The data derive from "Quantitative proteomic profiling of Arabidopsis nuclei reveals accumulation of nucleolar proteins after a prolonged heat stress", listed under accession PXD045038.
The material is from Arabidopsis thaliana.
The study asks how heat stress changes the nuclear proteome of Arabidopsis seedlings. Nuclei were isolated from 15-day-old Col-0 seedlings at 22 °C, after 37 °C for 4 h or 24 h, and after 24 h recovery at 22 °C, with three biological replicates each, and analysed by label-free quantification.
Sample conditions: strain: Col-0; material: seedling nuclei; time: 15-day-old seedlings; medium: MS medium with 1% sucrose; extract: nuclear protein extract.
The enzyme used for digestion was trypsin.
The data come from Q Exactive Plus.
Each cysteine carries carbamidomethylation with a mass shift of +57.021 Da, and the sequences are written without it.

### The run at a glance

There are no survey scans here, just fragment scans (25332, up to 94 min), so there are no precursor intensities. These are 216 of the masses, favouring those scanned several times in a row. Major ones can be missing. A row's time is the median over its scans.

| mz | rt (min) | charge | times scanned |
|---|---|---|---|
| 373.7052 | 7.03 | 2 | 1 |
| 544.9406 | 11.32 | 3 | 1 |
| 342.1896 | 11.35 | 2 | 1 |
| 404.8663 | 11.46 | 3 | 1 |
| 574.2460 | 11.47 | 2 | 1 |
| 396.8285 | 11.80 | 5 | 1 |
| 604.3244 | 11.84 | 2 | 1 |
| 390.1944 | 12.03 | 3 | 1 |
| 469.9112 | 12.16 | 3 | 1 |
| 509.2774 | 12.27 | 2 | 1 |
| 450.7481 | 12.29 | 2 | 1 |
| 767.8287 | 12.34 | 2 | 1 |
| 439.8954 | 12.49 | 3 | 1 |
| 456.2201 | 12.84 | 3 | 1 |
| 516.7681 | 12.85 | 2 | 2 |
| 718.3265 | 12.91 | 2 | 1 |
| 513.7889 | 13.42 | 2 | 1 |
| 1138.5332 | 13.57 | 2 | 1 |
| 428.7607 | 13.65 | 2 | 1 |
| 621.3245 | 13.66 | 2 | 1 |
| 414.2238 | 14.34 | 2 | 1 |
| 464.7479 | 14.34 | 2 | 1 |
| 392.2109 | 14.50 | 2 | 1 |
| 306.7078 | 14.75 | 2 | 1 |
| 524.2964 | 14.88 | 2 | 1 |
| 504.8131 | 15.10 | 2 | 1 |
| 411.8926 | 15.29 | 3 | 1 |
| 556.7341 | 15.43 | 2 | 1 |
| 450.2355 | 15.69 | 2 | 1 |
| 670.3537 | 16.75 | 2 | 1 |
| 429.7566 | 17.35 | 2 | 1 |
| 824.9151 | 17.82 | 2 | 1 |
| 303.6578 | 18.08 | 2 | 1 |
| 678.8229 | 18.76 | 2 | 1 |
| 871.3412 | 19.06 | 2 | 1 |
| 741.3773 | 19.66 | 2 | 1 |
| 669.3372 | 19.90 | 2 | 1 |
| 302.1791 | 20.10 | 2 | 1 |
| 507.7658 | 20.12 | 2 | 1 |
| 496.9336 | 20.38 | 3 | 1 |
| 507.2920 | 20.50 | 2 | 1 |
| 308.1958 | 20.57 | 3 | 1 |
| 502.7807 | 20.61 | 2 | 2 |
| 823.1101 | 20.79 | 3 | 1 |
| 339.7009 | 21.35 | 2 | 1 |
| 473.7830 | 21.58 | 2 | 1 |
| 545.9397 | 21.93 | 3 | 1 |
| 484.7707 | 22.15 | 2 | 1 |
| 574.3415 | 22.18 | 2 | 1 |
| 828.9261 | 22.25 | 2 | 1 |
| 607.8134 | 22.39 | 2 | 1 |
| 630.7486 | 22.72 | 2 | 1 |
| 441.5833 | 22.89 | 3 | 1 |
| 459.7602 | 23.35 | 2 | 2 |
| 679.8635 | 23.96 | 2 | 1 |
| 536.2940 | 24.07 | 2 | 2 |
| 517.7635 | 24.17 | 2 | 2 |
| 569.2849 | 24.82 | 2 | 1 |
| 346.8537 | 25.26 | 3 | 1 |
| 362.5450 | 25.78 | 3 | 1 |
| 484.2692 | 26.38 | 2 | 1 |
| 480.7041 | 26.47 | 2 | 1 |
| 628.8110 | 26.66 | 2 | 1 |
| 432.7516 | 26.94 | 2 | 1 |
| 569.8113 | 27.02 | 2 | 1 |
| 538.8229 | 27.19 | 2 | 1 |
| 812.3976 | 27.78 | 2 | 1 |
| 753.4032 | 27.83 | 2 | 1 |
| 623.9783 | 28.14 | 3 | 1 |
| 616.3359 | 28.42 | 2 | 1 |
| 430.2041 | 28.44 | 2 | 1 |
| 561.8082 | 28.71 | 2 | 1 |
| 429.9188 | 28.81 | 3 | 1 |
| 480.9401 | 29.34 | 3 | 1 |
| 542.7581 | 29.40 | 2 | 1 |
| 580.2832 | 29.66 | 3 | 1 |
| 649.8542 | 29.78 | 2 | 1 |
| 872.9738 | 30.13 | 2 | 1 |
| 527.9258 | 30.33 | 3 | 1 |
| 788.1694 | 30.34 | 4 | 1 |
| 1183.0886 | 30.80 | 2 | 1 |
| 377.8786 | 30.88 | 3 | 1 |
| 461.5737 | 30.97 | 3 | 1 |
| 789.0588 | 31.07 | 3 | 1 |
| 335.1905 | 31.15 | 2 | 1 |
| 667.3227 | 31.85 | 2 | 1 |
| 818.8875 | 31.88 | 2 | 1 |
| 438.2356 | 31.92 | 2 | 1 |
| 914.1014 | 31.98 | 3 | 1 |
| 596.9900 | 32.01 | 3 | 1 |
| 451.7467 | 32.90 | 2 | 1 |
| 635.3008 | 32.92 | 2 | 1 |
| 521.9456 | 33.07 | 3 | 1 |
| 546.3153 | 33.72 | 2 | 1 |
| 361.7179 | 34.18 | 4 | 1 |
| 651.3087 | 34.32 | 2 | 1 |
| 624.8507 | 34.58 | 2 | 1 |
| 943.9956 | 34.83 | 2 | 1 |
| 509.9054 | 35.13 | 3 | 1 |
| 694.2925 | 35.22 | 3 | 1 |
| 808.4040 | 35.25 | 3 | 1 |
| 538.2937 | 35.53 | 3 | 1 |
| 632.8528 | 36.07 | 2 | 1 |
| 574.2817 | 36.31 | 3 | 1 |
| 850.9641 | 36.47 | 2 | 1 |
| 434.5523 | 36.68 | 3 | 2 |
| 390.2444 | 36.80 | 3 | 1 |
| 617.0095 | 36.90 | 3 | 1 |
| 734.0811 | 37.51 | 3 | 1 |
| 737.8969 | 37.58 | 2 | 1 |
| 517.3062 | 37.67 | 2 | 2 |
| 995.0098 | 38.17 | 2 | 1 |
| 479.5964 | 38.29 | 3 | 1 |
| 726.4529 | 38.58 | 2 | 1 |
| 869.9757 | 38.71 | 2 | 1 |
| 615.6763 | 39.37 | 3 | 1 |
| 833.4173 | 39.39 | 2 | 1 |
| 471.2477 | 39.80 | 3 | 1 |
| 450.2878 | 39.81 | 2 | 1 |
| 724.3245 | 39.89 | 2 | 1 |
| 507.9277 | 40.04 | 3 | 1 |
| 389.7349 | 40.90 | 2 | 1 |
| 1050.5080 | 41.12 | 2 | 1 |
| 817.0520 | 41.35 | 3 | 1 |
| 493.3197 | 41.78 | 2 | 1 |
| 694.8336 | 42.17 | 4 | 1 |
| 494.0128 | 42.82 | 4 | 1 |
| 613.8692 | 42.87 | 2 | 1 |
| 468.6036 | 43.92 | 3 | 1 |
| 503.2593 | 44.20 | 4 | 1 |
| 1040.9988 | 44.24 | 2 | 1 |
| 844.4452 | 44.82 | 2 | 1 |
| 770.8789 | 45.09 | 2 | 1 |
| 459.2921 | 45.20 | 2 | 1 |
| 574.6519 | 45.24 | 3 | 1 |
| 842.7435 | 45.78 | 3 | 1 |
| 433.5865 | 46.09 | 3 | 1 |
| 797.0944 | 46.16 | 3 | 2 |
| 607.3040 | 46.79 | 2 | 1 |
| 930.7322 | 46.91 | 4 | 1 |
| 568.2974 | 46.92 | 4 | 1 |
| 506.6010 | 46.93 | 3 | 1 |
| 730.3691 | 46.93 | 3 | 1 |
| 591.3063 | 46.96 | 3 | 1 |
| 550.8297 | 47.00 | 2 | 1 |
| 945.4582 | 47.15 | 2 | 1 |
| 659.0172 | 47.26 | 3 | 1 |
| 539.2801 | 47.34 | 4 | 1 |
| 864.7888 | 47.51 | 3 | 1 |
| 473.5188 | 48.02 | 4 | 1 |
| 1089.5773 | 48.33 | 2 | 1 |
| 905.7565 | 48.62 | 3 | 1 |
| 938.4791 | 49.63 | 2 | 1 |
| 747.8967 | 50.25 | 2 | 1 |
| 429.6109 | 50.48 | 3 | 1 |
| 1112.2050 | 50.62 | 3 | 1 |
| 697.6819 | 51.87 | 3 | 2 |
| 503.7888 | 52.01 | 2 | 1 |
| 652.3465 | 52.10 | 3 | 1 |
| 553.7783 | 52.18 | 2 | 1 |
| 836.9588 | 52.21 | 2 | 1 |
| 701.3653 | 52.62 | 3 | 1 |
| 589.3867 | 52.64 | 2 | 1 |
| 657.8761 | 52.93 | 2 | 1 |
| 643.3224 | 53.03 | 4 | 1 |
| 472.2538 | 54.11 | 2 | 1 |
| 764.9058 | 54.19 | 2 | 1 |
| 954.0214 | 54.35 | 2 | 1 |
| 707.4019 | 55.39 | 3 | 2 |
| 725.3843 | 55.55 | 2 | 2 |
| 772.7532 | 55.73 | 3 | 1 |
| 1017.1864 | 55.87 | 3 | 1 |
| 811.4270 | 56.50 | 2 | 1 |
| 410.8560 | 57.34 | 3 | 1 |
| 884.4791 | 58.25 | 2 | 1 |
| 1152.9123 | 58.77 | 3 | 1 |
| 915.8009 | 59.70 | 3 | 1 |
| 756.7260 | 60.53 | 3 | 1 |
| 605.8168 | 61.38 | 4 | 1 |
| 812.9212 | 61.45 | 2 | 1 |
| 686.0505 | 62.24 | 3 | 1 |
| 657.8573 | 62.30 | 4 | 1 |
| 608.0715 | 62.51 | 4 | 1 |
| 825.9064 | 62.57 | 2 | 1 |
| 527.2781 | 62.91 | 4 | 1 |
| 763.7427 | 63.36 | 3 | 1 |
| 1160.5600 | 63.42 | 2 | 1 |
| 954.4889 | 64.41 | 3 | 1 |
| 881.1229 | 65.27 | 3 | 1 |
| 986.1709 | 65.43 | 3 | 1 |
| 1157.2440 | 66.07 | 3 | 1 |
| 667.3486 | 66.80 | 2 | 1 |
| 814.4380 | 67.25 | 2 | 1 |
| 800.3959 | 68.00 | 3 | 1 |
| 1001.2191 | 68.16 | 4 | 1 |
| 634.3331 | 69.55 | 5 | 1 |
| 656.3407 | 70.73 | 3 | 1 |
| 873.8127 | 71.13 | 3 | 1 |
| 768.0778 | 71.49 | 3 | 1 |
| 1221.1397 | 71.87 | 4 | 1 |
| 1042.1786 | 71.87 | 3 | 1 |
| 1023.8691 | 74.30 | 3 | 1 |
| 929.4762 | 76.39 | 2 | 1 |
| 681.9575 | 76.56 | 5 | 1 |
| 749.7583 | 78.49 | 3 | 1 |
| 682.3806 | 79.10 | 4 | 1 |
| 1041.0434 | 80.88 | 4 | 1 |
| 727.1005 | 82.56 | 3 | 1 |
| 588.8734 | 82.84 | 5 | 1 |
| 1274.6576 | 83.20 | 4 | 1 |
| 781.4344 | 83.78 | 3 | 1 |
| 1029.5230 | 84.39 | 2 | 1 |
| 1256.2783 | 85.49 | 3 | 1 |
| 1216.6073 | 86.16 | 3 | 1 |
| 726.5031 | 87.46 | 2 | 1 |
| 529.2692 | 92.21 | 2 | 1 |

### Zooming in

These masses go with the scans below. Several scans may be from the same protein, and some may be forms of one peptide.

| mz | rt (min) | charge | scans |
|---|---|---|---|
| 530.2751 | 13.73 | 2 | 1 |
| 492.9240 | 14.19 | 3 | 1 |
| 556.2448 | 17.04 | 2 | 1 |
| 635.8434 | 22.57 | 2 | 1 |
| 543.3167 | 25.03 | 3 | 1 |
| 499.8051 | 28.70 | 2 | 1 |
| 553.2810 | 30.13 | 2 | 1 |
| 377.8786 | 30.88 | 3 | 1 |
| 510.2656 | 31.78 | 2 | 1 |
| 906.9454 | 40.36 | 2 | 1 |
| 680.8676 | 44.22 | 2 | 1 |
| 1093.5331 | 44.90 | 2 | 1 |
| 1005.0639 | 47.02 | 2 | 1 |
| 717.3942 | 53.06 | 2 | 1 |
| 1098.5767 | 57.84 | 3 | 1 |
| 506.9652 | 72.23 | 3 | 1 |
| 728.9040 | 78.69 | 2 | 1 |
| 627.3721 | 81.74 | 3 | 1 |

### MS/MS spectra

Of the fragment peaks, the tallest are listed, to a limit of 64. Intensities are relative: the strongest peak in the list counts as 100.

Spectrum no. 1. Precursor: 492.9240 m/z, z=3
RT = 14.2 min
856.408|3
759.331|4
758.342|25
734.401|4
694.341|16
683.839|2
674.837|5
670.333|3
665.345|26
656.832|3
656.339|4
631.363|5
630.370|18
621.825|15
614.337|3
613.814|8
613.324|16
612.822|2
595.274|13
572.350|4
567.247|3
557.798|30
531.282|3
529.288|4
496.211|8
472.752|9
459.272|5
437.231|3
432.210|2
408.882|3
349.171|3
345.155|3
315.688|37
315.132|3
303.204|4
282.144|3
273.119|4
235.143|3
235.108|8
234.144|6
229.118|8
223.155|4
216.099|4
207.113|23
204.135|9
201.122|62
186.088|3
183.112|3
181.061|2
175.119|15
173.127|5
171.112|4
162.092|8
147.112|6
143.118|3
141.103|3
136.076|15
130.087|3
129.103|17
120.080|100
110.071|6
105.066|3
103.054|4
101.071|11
Fragment matches: 175.119 = y1, 630.370 = y5, 315.688 = y5 2+, 437.231 = y7 2+, 472.752 = y8 2+, 529.288 = y9 2+, 557.798 = y10 2+, 621.825 = y11 2+, 665.345 = y12 2+, 235.108 = b2, 612.822 = y11-H2O 2+, 613.324 = y11-NH3 2+, 656.339 = y12-H2O 2+, 656.832 = y12-NH3 2+, 345.155 = b3-H2O, 207.113 = a2, 143.118 = internal GL-CO, 171.112 = internal GL, 186.088 = internal QG, 216.099 = internal SQ, 273.119 = internal SQG, 315.132 = internal AQD, 101.071 = immonium Q, 120.080 = immonium F
First choice: FSQGLAQDPTTRR
Estimated probability: 99%

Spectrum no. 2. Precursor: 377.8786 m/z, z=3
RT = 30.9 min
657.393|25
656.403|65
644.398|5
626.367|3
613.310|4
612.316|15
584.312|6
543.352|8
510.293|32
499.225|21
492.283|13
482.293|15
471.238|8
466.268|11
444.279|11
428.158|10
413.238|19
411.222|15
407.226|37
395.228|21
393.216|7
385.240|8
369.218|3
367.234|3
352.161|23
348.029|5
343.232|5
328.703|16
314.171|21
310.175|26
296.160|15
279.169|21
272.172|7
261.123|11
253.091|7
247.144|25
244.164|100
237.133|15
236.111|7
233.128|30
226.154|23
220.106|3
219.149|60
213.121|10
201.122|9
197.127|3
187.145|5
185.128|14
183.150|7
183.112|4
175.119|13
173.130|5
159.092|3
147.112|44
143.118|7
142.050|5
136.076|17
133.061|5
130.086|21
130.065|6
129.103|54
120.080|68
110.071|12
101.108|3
Fragment matches: 147.112 = y1, 310.175 = y2, 407.226 = y3, 237.133 = b2, 352.161 = b3, 499.225 = b4, 612.316 = b5, 129.103 = y1-H2O, 130.086 = y1-NH3, 584.312 = a5, 101.108 = immonium K, 110.071 = immonium H, 120.080 = immonium F, 136.076 = immonium Y
First choice: VHDFIIPYK
Estimated probability: 99%

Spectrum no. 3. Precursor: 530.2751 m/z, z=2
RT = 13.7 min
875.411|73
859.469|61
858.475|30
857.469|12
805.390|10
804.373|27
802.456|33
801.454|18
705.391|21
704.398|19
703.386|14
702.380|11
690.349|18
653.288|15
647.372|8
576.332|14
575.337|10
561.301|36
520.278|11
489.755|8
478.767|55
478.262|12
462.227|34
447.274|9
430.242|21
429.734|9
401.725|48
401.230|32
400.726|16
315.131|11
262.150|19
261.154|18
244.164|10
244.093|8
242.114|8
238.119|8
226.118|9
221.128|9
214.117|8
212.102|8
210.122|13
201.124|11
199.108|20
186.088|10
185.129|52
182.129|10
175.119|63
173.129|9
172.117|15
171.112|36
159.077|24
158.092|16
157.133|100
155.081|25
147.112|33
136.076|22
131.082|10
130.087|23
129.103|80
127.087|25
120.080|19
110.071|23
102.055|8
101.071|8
Fragment matches: 175.119 = y1, 262.150 = y2, 462.227 = y4, 561.301 = y5, 690.349 = y6, 804.373 = y7, 875.411 = y8, 185.129 = b2, 158.092 = y1-NH3, 157.133 = a2, 315.131 = internal ANE, 102.055 = immonium E
First choice: AIANEVAESR
Estimated probability: 99%

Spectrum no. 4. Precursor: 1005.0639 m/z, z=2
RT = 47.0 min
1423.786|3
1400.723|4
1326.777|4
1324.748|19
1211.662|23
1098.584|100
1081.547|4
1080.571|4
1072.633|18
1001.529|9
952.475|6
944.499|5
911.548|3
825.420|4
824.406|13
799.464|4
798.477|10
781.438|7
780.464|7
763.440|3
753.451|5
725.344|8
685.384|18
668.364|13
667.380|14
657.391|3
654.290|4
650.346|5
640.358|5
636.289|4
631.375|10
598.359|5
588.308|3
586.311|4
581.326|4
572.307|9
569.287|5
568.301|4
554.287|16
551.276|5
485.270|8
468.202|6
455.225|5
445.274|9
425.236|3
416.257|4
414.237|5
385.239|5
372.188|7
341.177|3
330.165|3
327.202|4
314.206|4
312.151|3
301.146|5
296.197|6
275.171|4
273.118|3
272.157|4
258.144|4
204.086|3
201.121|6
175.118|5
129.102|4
Fragment matches: 275.171 = y2, 445.274 = y4, 631.375 = y6, 944.499 = y9, 1001.529 = y10, 1098.584 = y11, 1211.662 = y12, 1324.748 = y13, 201.121 = b2, 314.206 = b3, 385.239 = b4, 586.311 = b6, 685.384 = b7, 798.477 = b8, 911.548 = b9, 129.102 = y1-H2O, 258.144 = y2-NH3, 1080.571 = y11-H2O, 1081.547 = y11-NH3, 296.197 = b3-H2O, 568.301 = b6-H2O, 569.287 = b6-NH3, 667.380 = b7-H2O, 668.364 = b7-NH3, 780.464 = b8-H2O, 781.438 = b8-NH3, 657.391 = a7, 272.157 = internal SLA, 273.118 = internal ASN, 327.202 = internal NVI, 372.188 = internal ASNV
First choice: ISLASNVILPGPTDSVAVQK
Estimated probability: 99%

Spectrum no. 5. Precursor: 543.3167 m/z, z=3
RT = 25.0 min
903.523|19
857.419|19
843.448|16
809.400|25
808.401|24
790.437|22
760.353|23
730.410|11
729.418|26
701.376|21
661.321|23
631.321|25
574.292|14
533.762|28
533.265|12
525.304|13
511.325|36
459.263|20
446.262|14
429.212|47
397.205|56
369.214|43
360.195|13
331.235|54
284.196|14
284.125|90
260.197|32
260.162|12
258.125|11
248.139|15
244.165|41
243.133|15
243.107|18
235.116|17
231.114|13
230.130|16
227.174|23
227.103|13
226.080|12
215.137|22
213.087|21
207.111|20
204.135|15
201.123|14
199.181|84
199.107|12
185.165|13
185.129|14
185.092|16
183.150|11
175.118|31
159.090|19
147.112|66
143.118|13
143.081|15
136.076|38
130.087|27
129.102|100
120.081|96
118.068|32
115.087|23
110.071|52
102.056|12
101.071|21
Fragment matches: 147.112 = y1, 790.437 = y6, 903.523 = y7, 701.376 = y11 2+, 227.174 = b2, 129.102 = y1-H2O, 130.087 = y1-NH3, 199.181 = a2, 101.071 = immonium Q, 102.056 = immonium E
First choice: LIELQQLEEEKKK
Estimated probability: 90%
Probable co-eluting peptide: QFFSDVANR, 2+, precursor 542.26. Ions: 175.118 = y1, 360.195 = y3, 459.263 = y4, 574.292 = y5, 661.321 = y6

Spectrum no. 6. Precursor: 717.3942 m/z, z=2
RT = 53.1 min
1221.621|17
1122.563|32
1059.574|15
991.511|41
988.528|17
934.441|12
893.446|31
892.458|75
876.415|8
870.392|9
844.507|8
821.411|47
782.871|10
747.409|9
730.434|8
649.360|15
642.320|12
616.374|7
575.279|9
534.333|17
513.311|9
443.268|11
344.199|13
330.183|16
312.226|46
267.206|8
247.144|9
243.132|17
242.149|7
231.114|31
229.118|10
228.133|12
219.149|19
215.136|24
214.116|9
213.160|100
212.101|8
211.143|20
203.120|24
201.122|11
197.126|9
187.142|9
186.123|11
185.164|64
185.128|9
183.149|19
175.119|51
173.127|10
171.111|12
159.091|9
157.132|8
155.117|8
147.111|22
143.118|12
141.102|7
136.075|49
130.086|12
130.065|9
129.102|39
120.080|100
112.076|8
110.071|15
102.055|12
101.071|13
Fragment matches: 175.119 = y1, 534.333 = y4, 649.360 = y5, 821.411 = y7, 892.458 = y8, 991.511 = y9, 1122.563 = y10, 1221.621 = y11, 213.160 = b2, 312.226 = b3, 443.268 = b4, 185.164 = a2, 143.118 = internal VA-CO, 171.111 = internal VA, 201.122 = internal DL-CO, 203.120 = internal VM-CO, 219.149 = internal FV-CO, 228.133 = internal VAG, 229.118 = internal DL, 231.114 = internal VM, 247.144 = internal FV, 330.183 = internal VMV, 344.199 = internal LVM, 120.080 = immonium F
First choice: VLVMVAGDDLFVR
Estimated probability: 99%

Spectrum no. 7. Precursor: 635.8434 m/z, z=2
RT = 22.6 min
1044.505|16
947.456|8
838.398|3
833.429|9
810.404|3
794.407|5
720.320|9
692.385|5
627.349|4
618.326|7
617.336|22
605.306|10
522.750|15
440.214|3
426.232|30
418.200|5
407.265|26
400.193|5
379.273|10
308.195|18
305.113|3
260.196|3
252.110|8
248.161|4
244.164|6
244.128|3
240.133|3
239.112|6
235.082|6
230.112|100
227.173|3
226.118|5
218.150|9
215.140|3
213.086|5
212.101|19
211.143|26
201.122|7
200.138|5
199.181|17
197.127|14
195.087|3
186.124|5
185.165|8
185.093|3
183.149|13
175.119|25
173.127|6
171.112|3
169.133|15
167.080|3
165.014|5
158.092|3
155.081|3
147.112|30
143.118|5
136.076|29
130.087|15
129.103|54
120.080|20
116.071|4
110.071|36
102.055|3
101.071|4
Fragment matches: no assignments
First choice: not identified

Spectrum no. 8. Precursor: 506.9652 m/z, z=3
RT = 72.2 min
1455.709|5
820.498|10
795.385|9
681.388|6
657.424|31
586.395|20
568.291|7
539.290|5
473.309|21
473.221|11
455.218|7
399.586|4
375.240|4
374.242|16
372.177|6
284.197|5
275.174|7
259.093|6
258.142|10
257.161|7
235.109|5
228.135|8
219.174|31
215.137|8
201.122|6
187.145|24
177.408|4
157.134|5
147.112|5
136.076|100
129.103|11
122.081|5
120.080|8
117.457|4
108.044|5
Fragment matches: 147.112 = y1, 275.174 = y2, 374.242 = y3, 473.309 = y4, 586.395 = y5, 657.424 = y6, 820.498 = y7, 215.137 = b2, 473.221 = b4, 129.103 = y1-H2O, 257.161 = y2-H2O, 258.142 = y2-NH3, 455.218 = b4-H2O, 568.291 = b5-H2O, 681.388 = b6-H2O, 187.145 = a2, 228.135 = internal VQ, 235.109 = internal YA, 259.093 = internal EE, 284.197 = internal ALV, 372.177 = internal LEE, 136.076 = immonium Y
First choice: TLEEILYALVVQK
Estimated probability: 99%

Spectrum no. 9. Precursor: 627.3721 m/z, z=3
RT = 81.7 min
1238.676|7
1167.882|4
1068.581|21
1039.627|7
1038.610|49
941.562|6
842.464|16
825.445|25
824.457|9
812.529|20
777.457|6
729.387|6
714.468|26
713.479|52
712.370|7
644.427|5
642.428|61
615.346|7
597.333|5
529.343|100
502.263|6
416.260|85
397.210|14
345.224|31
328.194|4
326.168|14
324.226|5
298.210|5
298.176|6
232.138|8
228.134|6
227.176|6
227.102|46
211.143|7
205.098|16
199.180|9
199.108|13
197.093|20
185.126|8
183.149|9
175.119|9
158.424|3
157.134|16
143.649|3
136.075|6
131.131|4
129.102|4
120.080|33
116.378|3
Fragment matches: 175.119 = y1, 232.138 = y2, 345.224 = y3, 416.260 = y4, 529.343 = y5, 642.428 = y6, 713.479 = y7, 812.529 = y8, 941.562 = y9, 1038.610 = y10, 205.098 = b2, 502.263 = b5, 615.346 = b6, 729.387 = b7, 842.464 = b8, 1068.581 = b10, 1238.676 = b12, 328.194 = y3-NH3, 597.333 = b6-H2O, 712.370 = b7-NH3, 824.457 = b8-H2O, 825.445 = b8-NH3, 157.134 = internal AI-CO, 183.149 = internal PL-CO, 185.126 = internal AI, 199.108 = internal PE-CO, 199.180 = internal LL-CO, 211.143 = internal PL, 227.102 = internal PE, 227.176 = internal LL, 228.134 = internal LN, 298.176 = internal SPL, 298.210 = internal AII, 324.226 = internal PLL, 326.168 = internal PEV, 120.080 = immonium F
First choice: FGSPLLNLPEVAIIALGR
Estimated probability: 99%

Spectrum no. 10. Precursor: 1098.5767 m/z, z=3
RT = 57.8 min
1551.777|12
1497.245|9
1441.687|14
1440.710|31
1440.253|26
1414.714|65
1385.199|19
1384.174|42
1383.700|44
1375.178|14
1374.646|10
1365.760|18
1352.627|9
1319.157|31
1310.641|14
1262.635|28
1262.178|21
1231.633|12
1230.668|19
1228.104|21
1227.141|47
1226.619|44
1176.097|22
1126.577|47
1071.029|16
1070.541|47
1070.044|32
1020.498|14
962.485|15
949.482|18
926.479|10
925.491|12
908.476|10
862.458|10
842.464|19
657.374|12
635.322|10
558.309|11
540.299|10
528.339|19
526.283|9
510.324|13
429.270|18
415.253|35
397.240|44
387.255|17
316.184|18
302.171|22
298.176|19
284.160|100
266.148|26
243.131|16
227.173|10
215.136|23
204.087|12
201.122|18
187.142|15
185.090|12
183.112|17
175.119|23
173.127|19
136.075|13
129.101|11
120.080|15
Fragment matches: 175.119 = y1, 635.322 = y5, 862.458 = y8, 949.482 = y9, 1230.668 = y12, 1551.777 = y15, 962.485 = y19 2+, 1070.044 = y21 2+, 1126.577 = y22 2+, 1176.097 = y23 2+, 1226.619 = y24 2+, 1319.157 = y26 2+, 1383.700 = y27 2+, 1440.253 = y28 2+, 201.122 = b2, 302.171 = b3, 415.253 = b4, 528.339 = b5, 657.374 = b6, 842.464 = b8, 558.309 = y11-H2O 2+, 1310.641 = y26-NH3 2+, 1375.178 = y27-NH3 2+, 183.112 = b2-H2O, 284.160 = b3-H2O, 397.240 = b4-H2O, 510.324 = b5-H2O, 925.491 = b9-H2O, 926.479 = b9-NH3, 173.127 = a2, 185.090 = internal PS, 227.173 = internal LL, 298.176 = internal SPL, 316.184 = internal TTL, 429.270 = internal TTLL, 120.080 = immonium F, 1070.541 = y21 2+ iso1
First choice: VTTLLENATVLSQSGLDHPSPLASGGIFQNAR
Estimated probability: 99%

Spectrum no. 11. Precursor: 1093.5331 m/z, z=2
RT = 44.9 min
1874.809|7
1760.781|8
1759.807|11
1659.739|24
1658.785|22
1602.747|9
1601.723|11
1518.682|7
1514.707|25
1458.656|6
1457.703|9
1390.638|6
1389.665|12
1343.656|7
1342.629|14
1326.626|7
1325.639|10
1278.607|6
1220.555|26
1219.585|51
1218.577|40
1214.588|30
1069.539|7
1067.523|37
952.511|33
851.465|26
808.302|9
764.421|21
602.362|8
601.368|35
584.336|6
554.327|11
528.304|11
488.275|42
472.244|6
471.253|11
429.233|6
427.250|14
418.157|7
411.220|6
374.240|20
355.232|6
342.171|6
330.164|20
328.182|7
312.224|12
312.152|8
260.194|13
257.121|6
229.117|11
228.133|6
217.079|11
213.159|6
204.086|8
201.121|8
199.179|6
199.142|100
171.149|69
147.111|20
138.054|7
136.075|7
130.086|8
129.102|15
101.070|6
Fragment matches: 147.111 = y1, 260.194 = y2, 374.240 = y3, 488.275 = y4, 601.368 = y5, 764.421 = y6, 851.465 = y7, 952.511 = y8, 1067.523 = y9, 1214.588 = y10, 1342.629 = y11, 1457.703 = y12, 1514.707 = y13, 1601.723 = y14, 1658.785 = y15, 1759.807 = y16, 1874.809 = y17, 199.142 = b2, 312.224 = b3, 427.250 = b4, 528.304 = b5, 129.102 = y1-H2O, 130.086 = y1-NH3, 471.253 = y4-NH3, 584.336 = y5-NH3, 1325.639 = y11-NH3, 171.149 = a2, 201.121 = internal LD-CO, 213.159 = internal VL, 217.079 = internal DT, 228.133 = internal LN, 229.117 = internal LD, 312.152 = internal LDT-H2O, 328.182 = internal VLD, 330.164 = internal LDT, 342.171 = internal LNN, 429.233 = internal VLDT, 101.070 = immonium Q, 136.075 = immonium Y
First choice: VVLDTGSGDQFDTSYLNNLK
Estimated probability: 99%

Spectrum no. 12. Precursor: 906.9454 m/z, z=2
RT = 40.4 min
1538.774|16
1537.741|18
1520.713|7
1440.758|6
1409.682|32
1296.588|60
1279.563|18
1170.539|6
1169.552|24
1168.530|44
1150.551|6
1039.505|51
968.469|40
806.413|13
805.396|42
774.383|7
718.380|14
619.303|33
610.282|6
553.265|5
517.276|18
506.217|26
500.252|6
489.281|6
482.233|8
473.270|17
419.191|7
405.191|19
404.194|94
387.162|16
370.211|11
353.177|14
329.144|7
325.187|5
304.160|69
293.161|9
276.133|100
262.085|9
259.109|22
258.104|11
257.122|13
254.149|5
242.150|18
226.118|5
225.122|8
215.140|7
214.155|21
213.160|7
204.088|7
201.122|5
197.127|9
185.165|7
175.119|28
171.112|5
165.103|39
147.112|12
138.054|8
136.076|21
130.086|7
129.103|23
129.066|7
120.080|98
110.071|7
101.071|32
Fragment matches: 175.119 = y1, 304.160 = y2, 419.191 = y3, 506.217 = y4, 619.303 = y5, 718.380 = y6, 805.396 = y7, 968.469 = y8, 1039.505 = y9, 1168.530 = y10, 1296.588 = y11, 1409.682 = y12, 1537.741 = y13, 276.133 = b2, 404.194 = b3, 517.276 = b4, 774.383 = b6, 1150.551 = y10-H2O, 1279.563 = y11-NH3, 1520.713 = y13-NH3, 259.109 = b2-NH3, 387.162 = b3-NH3, 500.252 = b4-NH3, 489.281 = a4, 185.165 = internal VL-CO, 201.122 = internal LS, 213.160 = internal VL, 214.155 = internal QI-CO, 242.150 = internal QI, 257.122 = internal QQ, 329.144 = internal QEA, 370.211 = internal QQI, 101.071 = immonium Q, 120.080 = immonium F, 136.076 = immonium Y
First choice: FQQIQEAYSVLSDER
Estimated probability: 99%

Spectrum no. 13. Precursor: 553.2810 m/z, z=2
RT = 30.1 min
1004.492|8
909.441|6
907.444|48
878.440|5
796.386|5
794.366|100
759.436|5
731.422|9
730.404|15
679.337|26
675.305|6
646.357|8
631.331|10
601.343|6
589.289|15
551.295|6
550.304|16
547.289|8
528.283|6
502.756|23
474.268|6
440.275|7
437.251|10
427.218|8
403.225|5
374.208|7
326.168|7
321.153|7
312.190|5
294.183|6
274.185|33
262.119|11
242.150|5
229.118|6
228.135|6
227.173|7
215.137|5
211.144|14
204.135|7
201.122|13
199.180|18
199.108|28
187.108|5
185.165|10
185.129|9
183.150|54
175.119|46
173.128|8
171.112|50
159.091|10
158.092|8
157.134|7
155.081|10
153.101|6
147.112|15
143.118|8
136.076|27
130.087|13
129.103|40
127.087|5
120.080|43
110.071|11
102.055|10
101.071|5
Fragment matches: 175.119 = y1, 274.185 = y2, 403.225 = y3, 550.304 = y4, 679.337 = y5, 794.366 = y6, 907.444 = y7, 1004.492 = y8, 502.756 = y8 2+, 199.108 = b2, 312.190 = b3, 427.218 = b4, 158.092 = y1-NH3, 294.183 = b3-H2O, 171.112 = a2, 183.150 = internal PI-CO, 201.122 = internal ID-CO, 211.144 = internal PI, 229.118 = internal ID, 326.168 = internal PID, 102.055 = immonium E, 120.080 = immonium F
First choice: TPIDEFEVR
Estimated probability: 99%

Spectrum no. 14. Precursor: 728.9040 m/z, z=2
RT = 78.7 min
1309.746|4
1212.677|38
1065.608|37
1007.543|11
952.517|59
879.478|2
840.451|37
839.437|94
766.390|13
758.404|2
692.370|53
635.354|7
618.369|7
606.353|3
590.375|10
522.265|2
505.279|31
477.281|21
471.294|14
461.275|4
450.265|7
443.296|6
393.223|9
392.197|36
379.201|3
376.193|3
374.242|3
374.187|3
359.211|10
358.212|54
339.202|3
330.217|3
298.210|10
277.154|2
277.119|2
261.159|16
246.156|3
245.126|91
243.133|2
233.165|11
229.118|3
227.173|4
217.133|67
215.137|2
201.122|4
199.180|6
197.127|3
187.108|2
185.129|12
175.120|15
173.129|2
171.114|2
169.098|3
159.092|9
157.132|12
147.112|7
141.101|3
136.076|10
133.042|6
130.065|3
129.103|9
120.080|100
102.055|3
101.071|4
Fragment matches: 175.120 = y1, 246.156 = y2, 393.223 = y3, 522.265 = y4, 635.354 = y5, 692.370 = y6, 839.437 = y7, 952.517 = y8, 1065.608 = y9, 1212.677 = y10, 1309.746 = y11, 245.126 = b2, 392.197 = b3, 505.279 = b4, 618.369 = b5, 376.193 = y3-NH3, 374.187 = b3-H2O, 217.133 = a2, 171.114 = internal GL, 199.180 = internal LI-CO, 215.137 = internal LE-CO, 227.173 = internal LI, 233.165 = internal FL-CO, 243.133 = internal LE, 261.159 = internal FL, 277.119 = internal EF, 358.212 = internal PFL, 374.242 = internal FLI, 471.294 = internal PFLI, 102.055 = immonium E, 120.080 = immonium F
First choice: FPFLIFGLEFAR
Estimated probability: 99%

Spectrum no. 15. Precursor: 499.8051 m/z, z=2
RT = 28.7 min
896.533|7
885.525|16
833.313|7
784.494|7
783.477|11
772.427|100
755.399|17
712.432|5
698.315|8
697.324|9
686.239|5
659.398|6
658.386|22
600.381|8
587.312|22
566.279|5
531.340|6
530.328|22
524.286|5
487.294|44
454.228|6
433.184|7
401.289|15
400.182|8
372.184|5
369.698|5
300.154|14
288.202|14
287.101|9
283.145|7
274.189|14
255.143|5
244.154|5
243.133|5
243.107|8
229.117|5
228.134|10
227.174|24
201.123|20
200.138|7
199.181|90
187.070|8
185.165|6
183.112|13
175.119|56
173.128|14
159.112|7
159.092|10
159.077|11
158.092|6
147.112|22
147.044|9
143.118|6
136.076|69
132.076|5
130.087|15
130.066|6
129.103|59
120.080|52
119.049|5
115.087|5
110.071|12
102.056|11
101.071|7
Fragment matches: 175.119 = y1, 288.202 = y2, 401.289 = y3, 530.328 = y4, 658.386 = y5, 772.427 = y6, 885.525 = y7, 227.174 = b2, 158.092 = y1-NH3, 755.399 = y6-NH3, 199.181 = a2, 101.071 = immonium Q, 102.056 = immonium E
First choice: LLNQEILR
Estimated probability: 99%

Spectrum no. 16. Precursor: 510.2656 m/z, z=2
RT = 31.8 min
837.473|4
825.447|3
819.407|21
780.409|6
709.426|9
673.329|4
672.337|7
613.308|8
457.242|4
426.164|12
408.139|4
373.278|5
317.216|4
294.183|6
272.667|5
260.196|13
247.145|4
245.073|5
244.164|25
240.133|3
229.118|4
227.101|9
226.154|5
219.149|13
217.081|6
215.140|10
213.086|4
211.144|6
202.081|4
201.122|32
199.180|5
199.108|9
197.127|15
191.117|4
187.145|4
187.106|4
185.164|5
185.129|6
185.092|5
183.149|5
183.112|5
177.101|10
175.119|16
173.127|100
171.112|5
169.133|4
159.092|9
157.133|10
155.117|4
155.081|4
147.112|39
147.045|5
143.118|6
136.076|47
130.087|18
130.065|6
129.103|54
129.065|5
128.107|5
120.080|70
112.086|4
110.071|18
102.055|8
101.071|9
Fragment matches: 147.112 = y1, 294.183 = y2, 457.242 = y3, 672.337 = y6, 819.407 = y7, 201.122 = b2, 129.103 = y1-H2O, 130.087 = y1-NH3, 183.112 = b2-H2O, 173.127 = a2, 219.149 = internal VF-CO, 247.145 = internal VF, 120.080 = immonium F, 136.076 = immonium Y
First choice: TVFGGTYFK
Estimated probability: 99%

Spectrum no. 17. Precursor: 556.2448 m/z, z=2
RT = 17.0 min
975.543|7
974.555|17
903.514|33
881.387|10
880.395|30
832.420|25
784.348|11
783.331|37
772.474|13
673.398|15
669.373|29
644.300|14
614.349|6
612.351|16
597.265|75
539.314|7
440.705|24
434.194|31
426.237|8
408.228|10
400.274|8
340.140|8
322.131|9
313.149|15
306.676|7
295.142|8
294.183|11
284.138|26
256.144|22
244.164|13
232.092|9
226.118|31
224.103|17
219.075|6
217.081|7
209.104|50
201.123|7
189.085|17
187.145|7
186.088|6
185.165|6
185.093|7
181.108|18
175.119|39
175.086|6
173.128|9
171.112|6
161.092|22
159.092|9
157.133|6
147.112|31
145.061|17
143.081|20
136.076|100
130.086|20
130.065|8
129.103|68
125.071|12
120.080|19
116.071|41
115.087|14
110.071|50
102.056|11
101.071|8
Fragment matches: no assignments
First choice: no peptide assigned

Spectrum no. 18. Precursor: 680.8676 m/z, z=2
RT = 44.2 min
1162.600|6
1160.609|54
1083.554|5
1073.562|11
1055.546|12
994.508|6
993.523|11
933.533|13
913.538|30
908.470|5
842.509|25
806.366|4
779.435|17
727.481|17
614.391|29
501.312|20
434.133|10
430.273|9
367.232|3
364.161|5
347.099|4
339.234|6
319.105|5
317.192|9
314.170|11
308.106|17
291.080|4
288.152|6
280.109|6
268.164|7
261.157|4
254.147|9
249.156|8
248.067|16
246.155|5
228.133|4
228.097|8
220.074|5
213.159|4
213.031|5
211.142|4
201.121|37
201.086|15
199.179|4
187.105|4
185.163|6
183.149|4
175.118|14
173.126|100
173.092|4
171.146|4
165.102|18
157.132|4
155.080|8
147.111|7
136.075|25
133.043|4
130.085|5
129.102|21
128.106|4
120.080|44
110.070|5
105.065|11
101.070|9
Fragment matches: 175.118 = y1, 246.155 = y2, 317.192 = y3, 430.273 = y4, 501.312 = y5, 614.391 = y6, 727.481 = y7, 842.509 = y8, 913.538 = y9, 1073.562 = y10, 1160.609 = y11, 201.121 = b2, 288.152 = b3, 1055.546 = y10-H2O, 173.126 = a2, 187.105 = internal VS, 220.074 = internal SC-CO, 248.067 = internal SC, 319.105 = internal SCA, 347.099 = internal CAD, 434.133 = internal SCAD, 133.043 = immonium C(cam)
First choice: TVSCADILALAAR
Estimated probability: 99%

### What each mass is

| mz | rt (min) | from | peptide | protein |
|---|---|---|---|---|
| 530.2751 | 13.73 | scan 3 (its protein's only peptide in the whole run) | AIANEVAESR | RNA-binding (RRM/RBD/RNP motifs) family protein (F4IWB2) (rests on one peptide) |
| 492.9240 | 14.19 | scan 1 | FSQGLAQDPTTRR | psaB |
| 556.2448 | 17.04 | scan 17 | unassigned | - |
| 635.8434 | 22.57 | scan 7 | unassigned | - |
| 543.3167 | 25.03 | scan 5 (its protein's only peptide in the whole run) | LIELQQLEEEKKK | hypothetical protein (A0A654FGM2) (rests on one peptide) |
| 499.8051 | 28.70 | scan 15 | LLNQEILR | At5g56140 |
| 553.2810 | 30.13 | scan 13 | TPIDEFEVR | CXE7 |
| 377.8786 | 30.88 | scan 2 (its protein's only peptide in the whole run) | VHDFIIPYK | At4g09670 (rests on one peptide) |
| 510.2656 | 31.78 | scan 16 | TVFGGTYFK | hypothetical protein (A0A178UIU7) |
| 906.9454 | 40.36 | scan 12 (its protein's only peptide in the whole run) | FQQIQEAYSVLSDER | Chaperone DnaJ-domain superfamily protein (F4I8D6) (rests on one peptide) |
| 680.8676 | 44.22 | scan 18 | TVSCADILALAAR | PER70 (or a close relative) |
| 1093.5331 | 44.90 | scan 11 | VVLDTGSGDQFDTSYLNNLK | PER70 |
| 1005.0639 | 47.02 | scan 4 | ISLASNVILPGPTDSVAVQK | PER70 |
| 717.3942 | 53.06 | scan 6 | VLVMVAGDDLFVR | CXE7 |
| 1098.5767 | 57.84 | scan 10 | VTTLLENATVLSQSGLDHPSPLASGGIFQNAR | At5g56140 |
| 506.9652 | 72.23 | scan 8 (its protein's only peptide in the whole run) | TLEEILYALVVQK | At3g17800 (rests on one peptide) |
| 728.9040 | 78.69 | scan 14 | FPFLIFGLEFAR | PER70 |
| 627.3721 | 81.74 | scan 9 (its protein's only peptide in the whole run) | FGSPLLNLPEVAIIALGR | BCE2 (rests on one peptide) |

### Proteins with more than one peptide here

- Scans 4, 11, 14 and 18: 4 peptides of Peroxidase 70 (PER70, Q9FMI7). These scans cover residues 122-134, 156-175, 244-263 and 293-304 of its 330 residues. 1 of the peptides could also come from a close relative.
- Scans 6 and 13: 2 peptides of Probable carboxylesterase 7 (CXE7, Q9ZQ91). These scans cover residues 196-204 and 247-259 of its 312 residues.
- Scans 10 and 15: 2 peptides of KH domain-containing protein At5g56140 (At5g56140, Q9FKT4). These scans cover residues 89-128 of its 315 residues.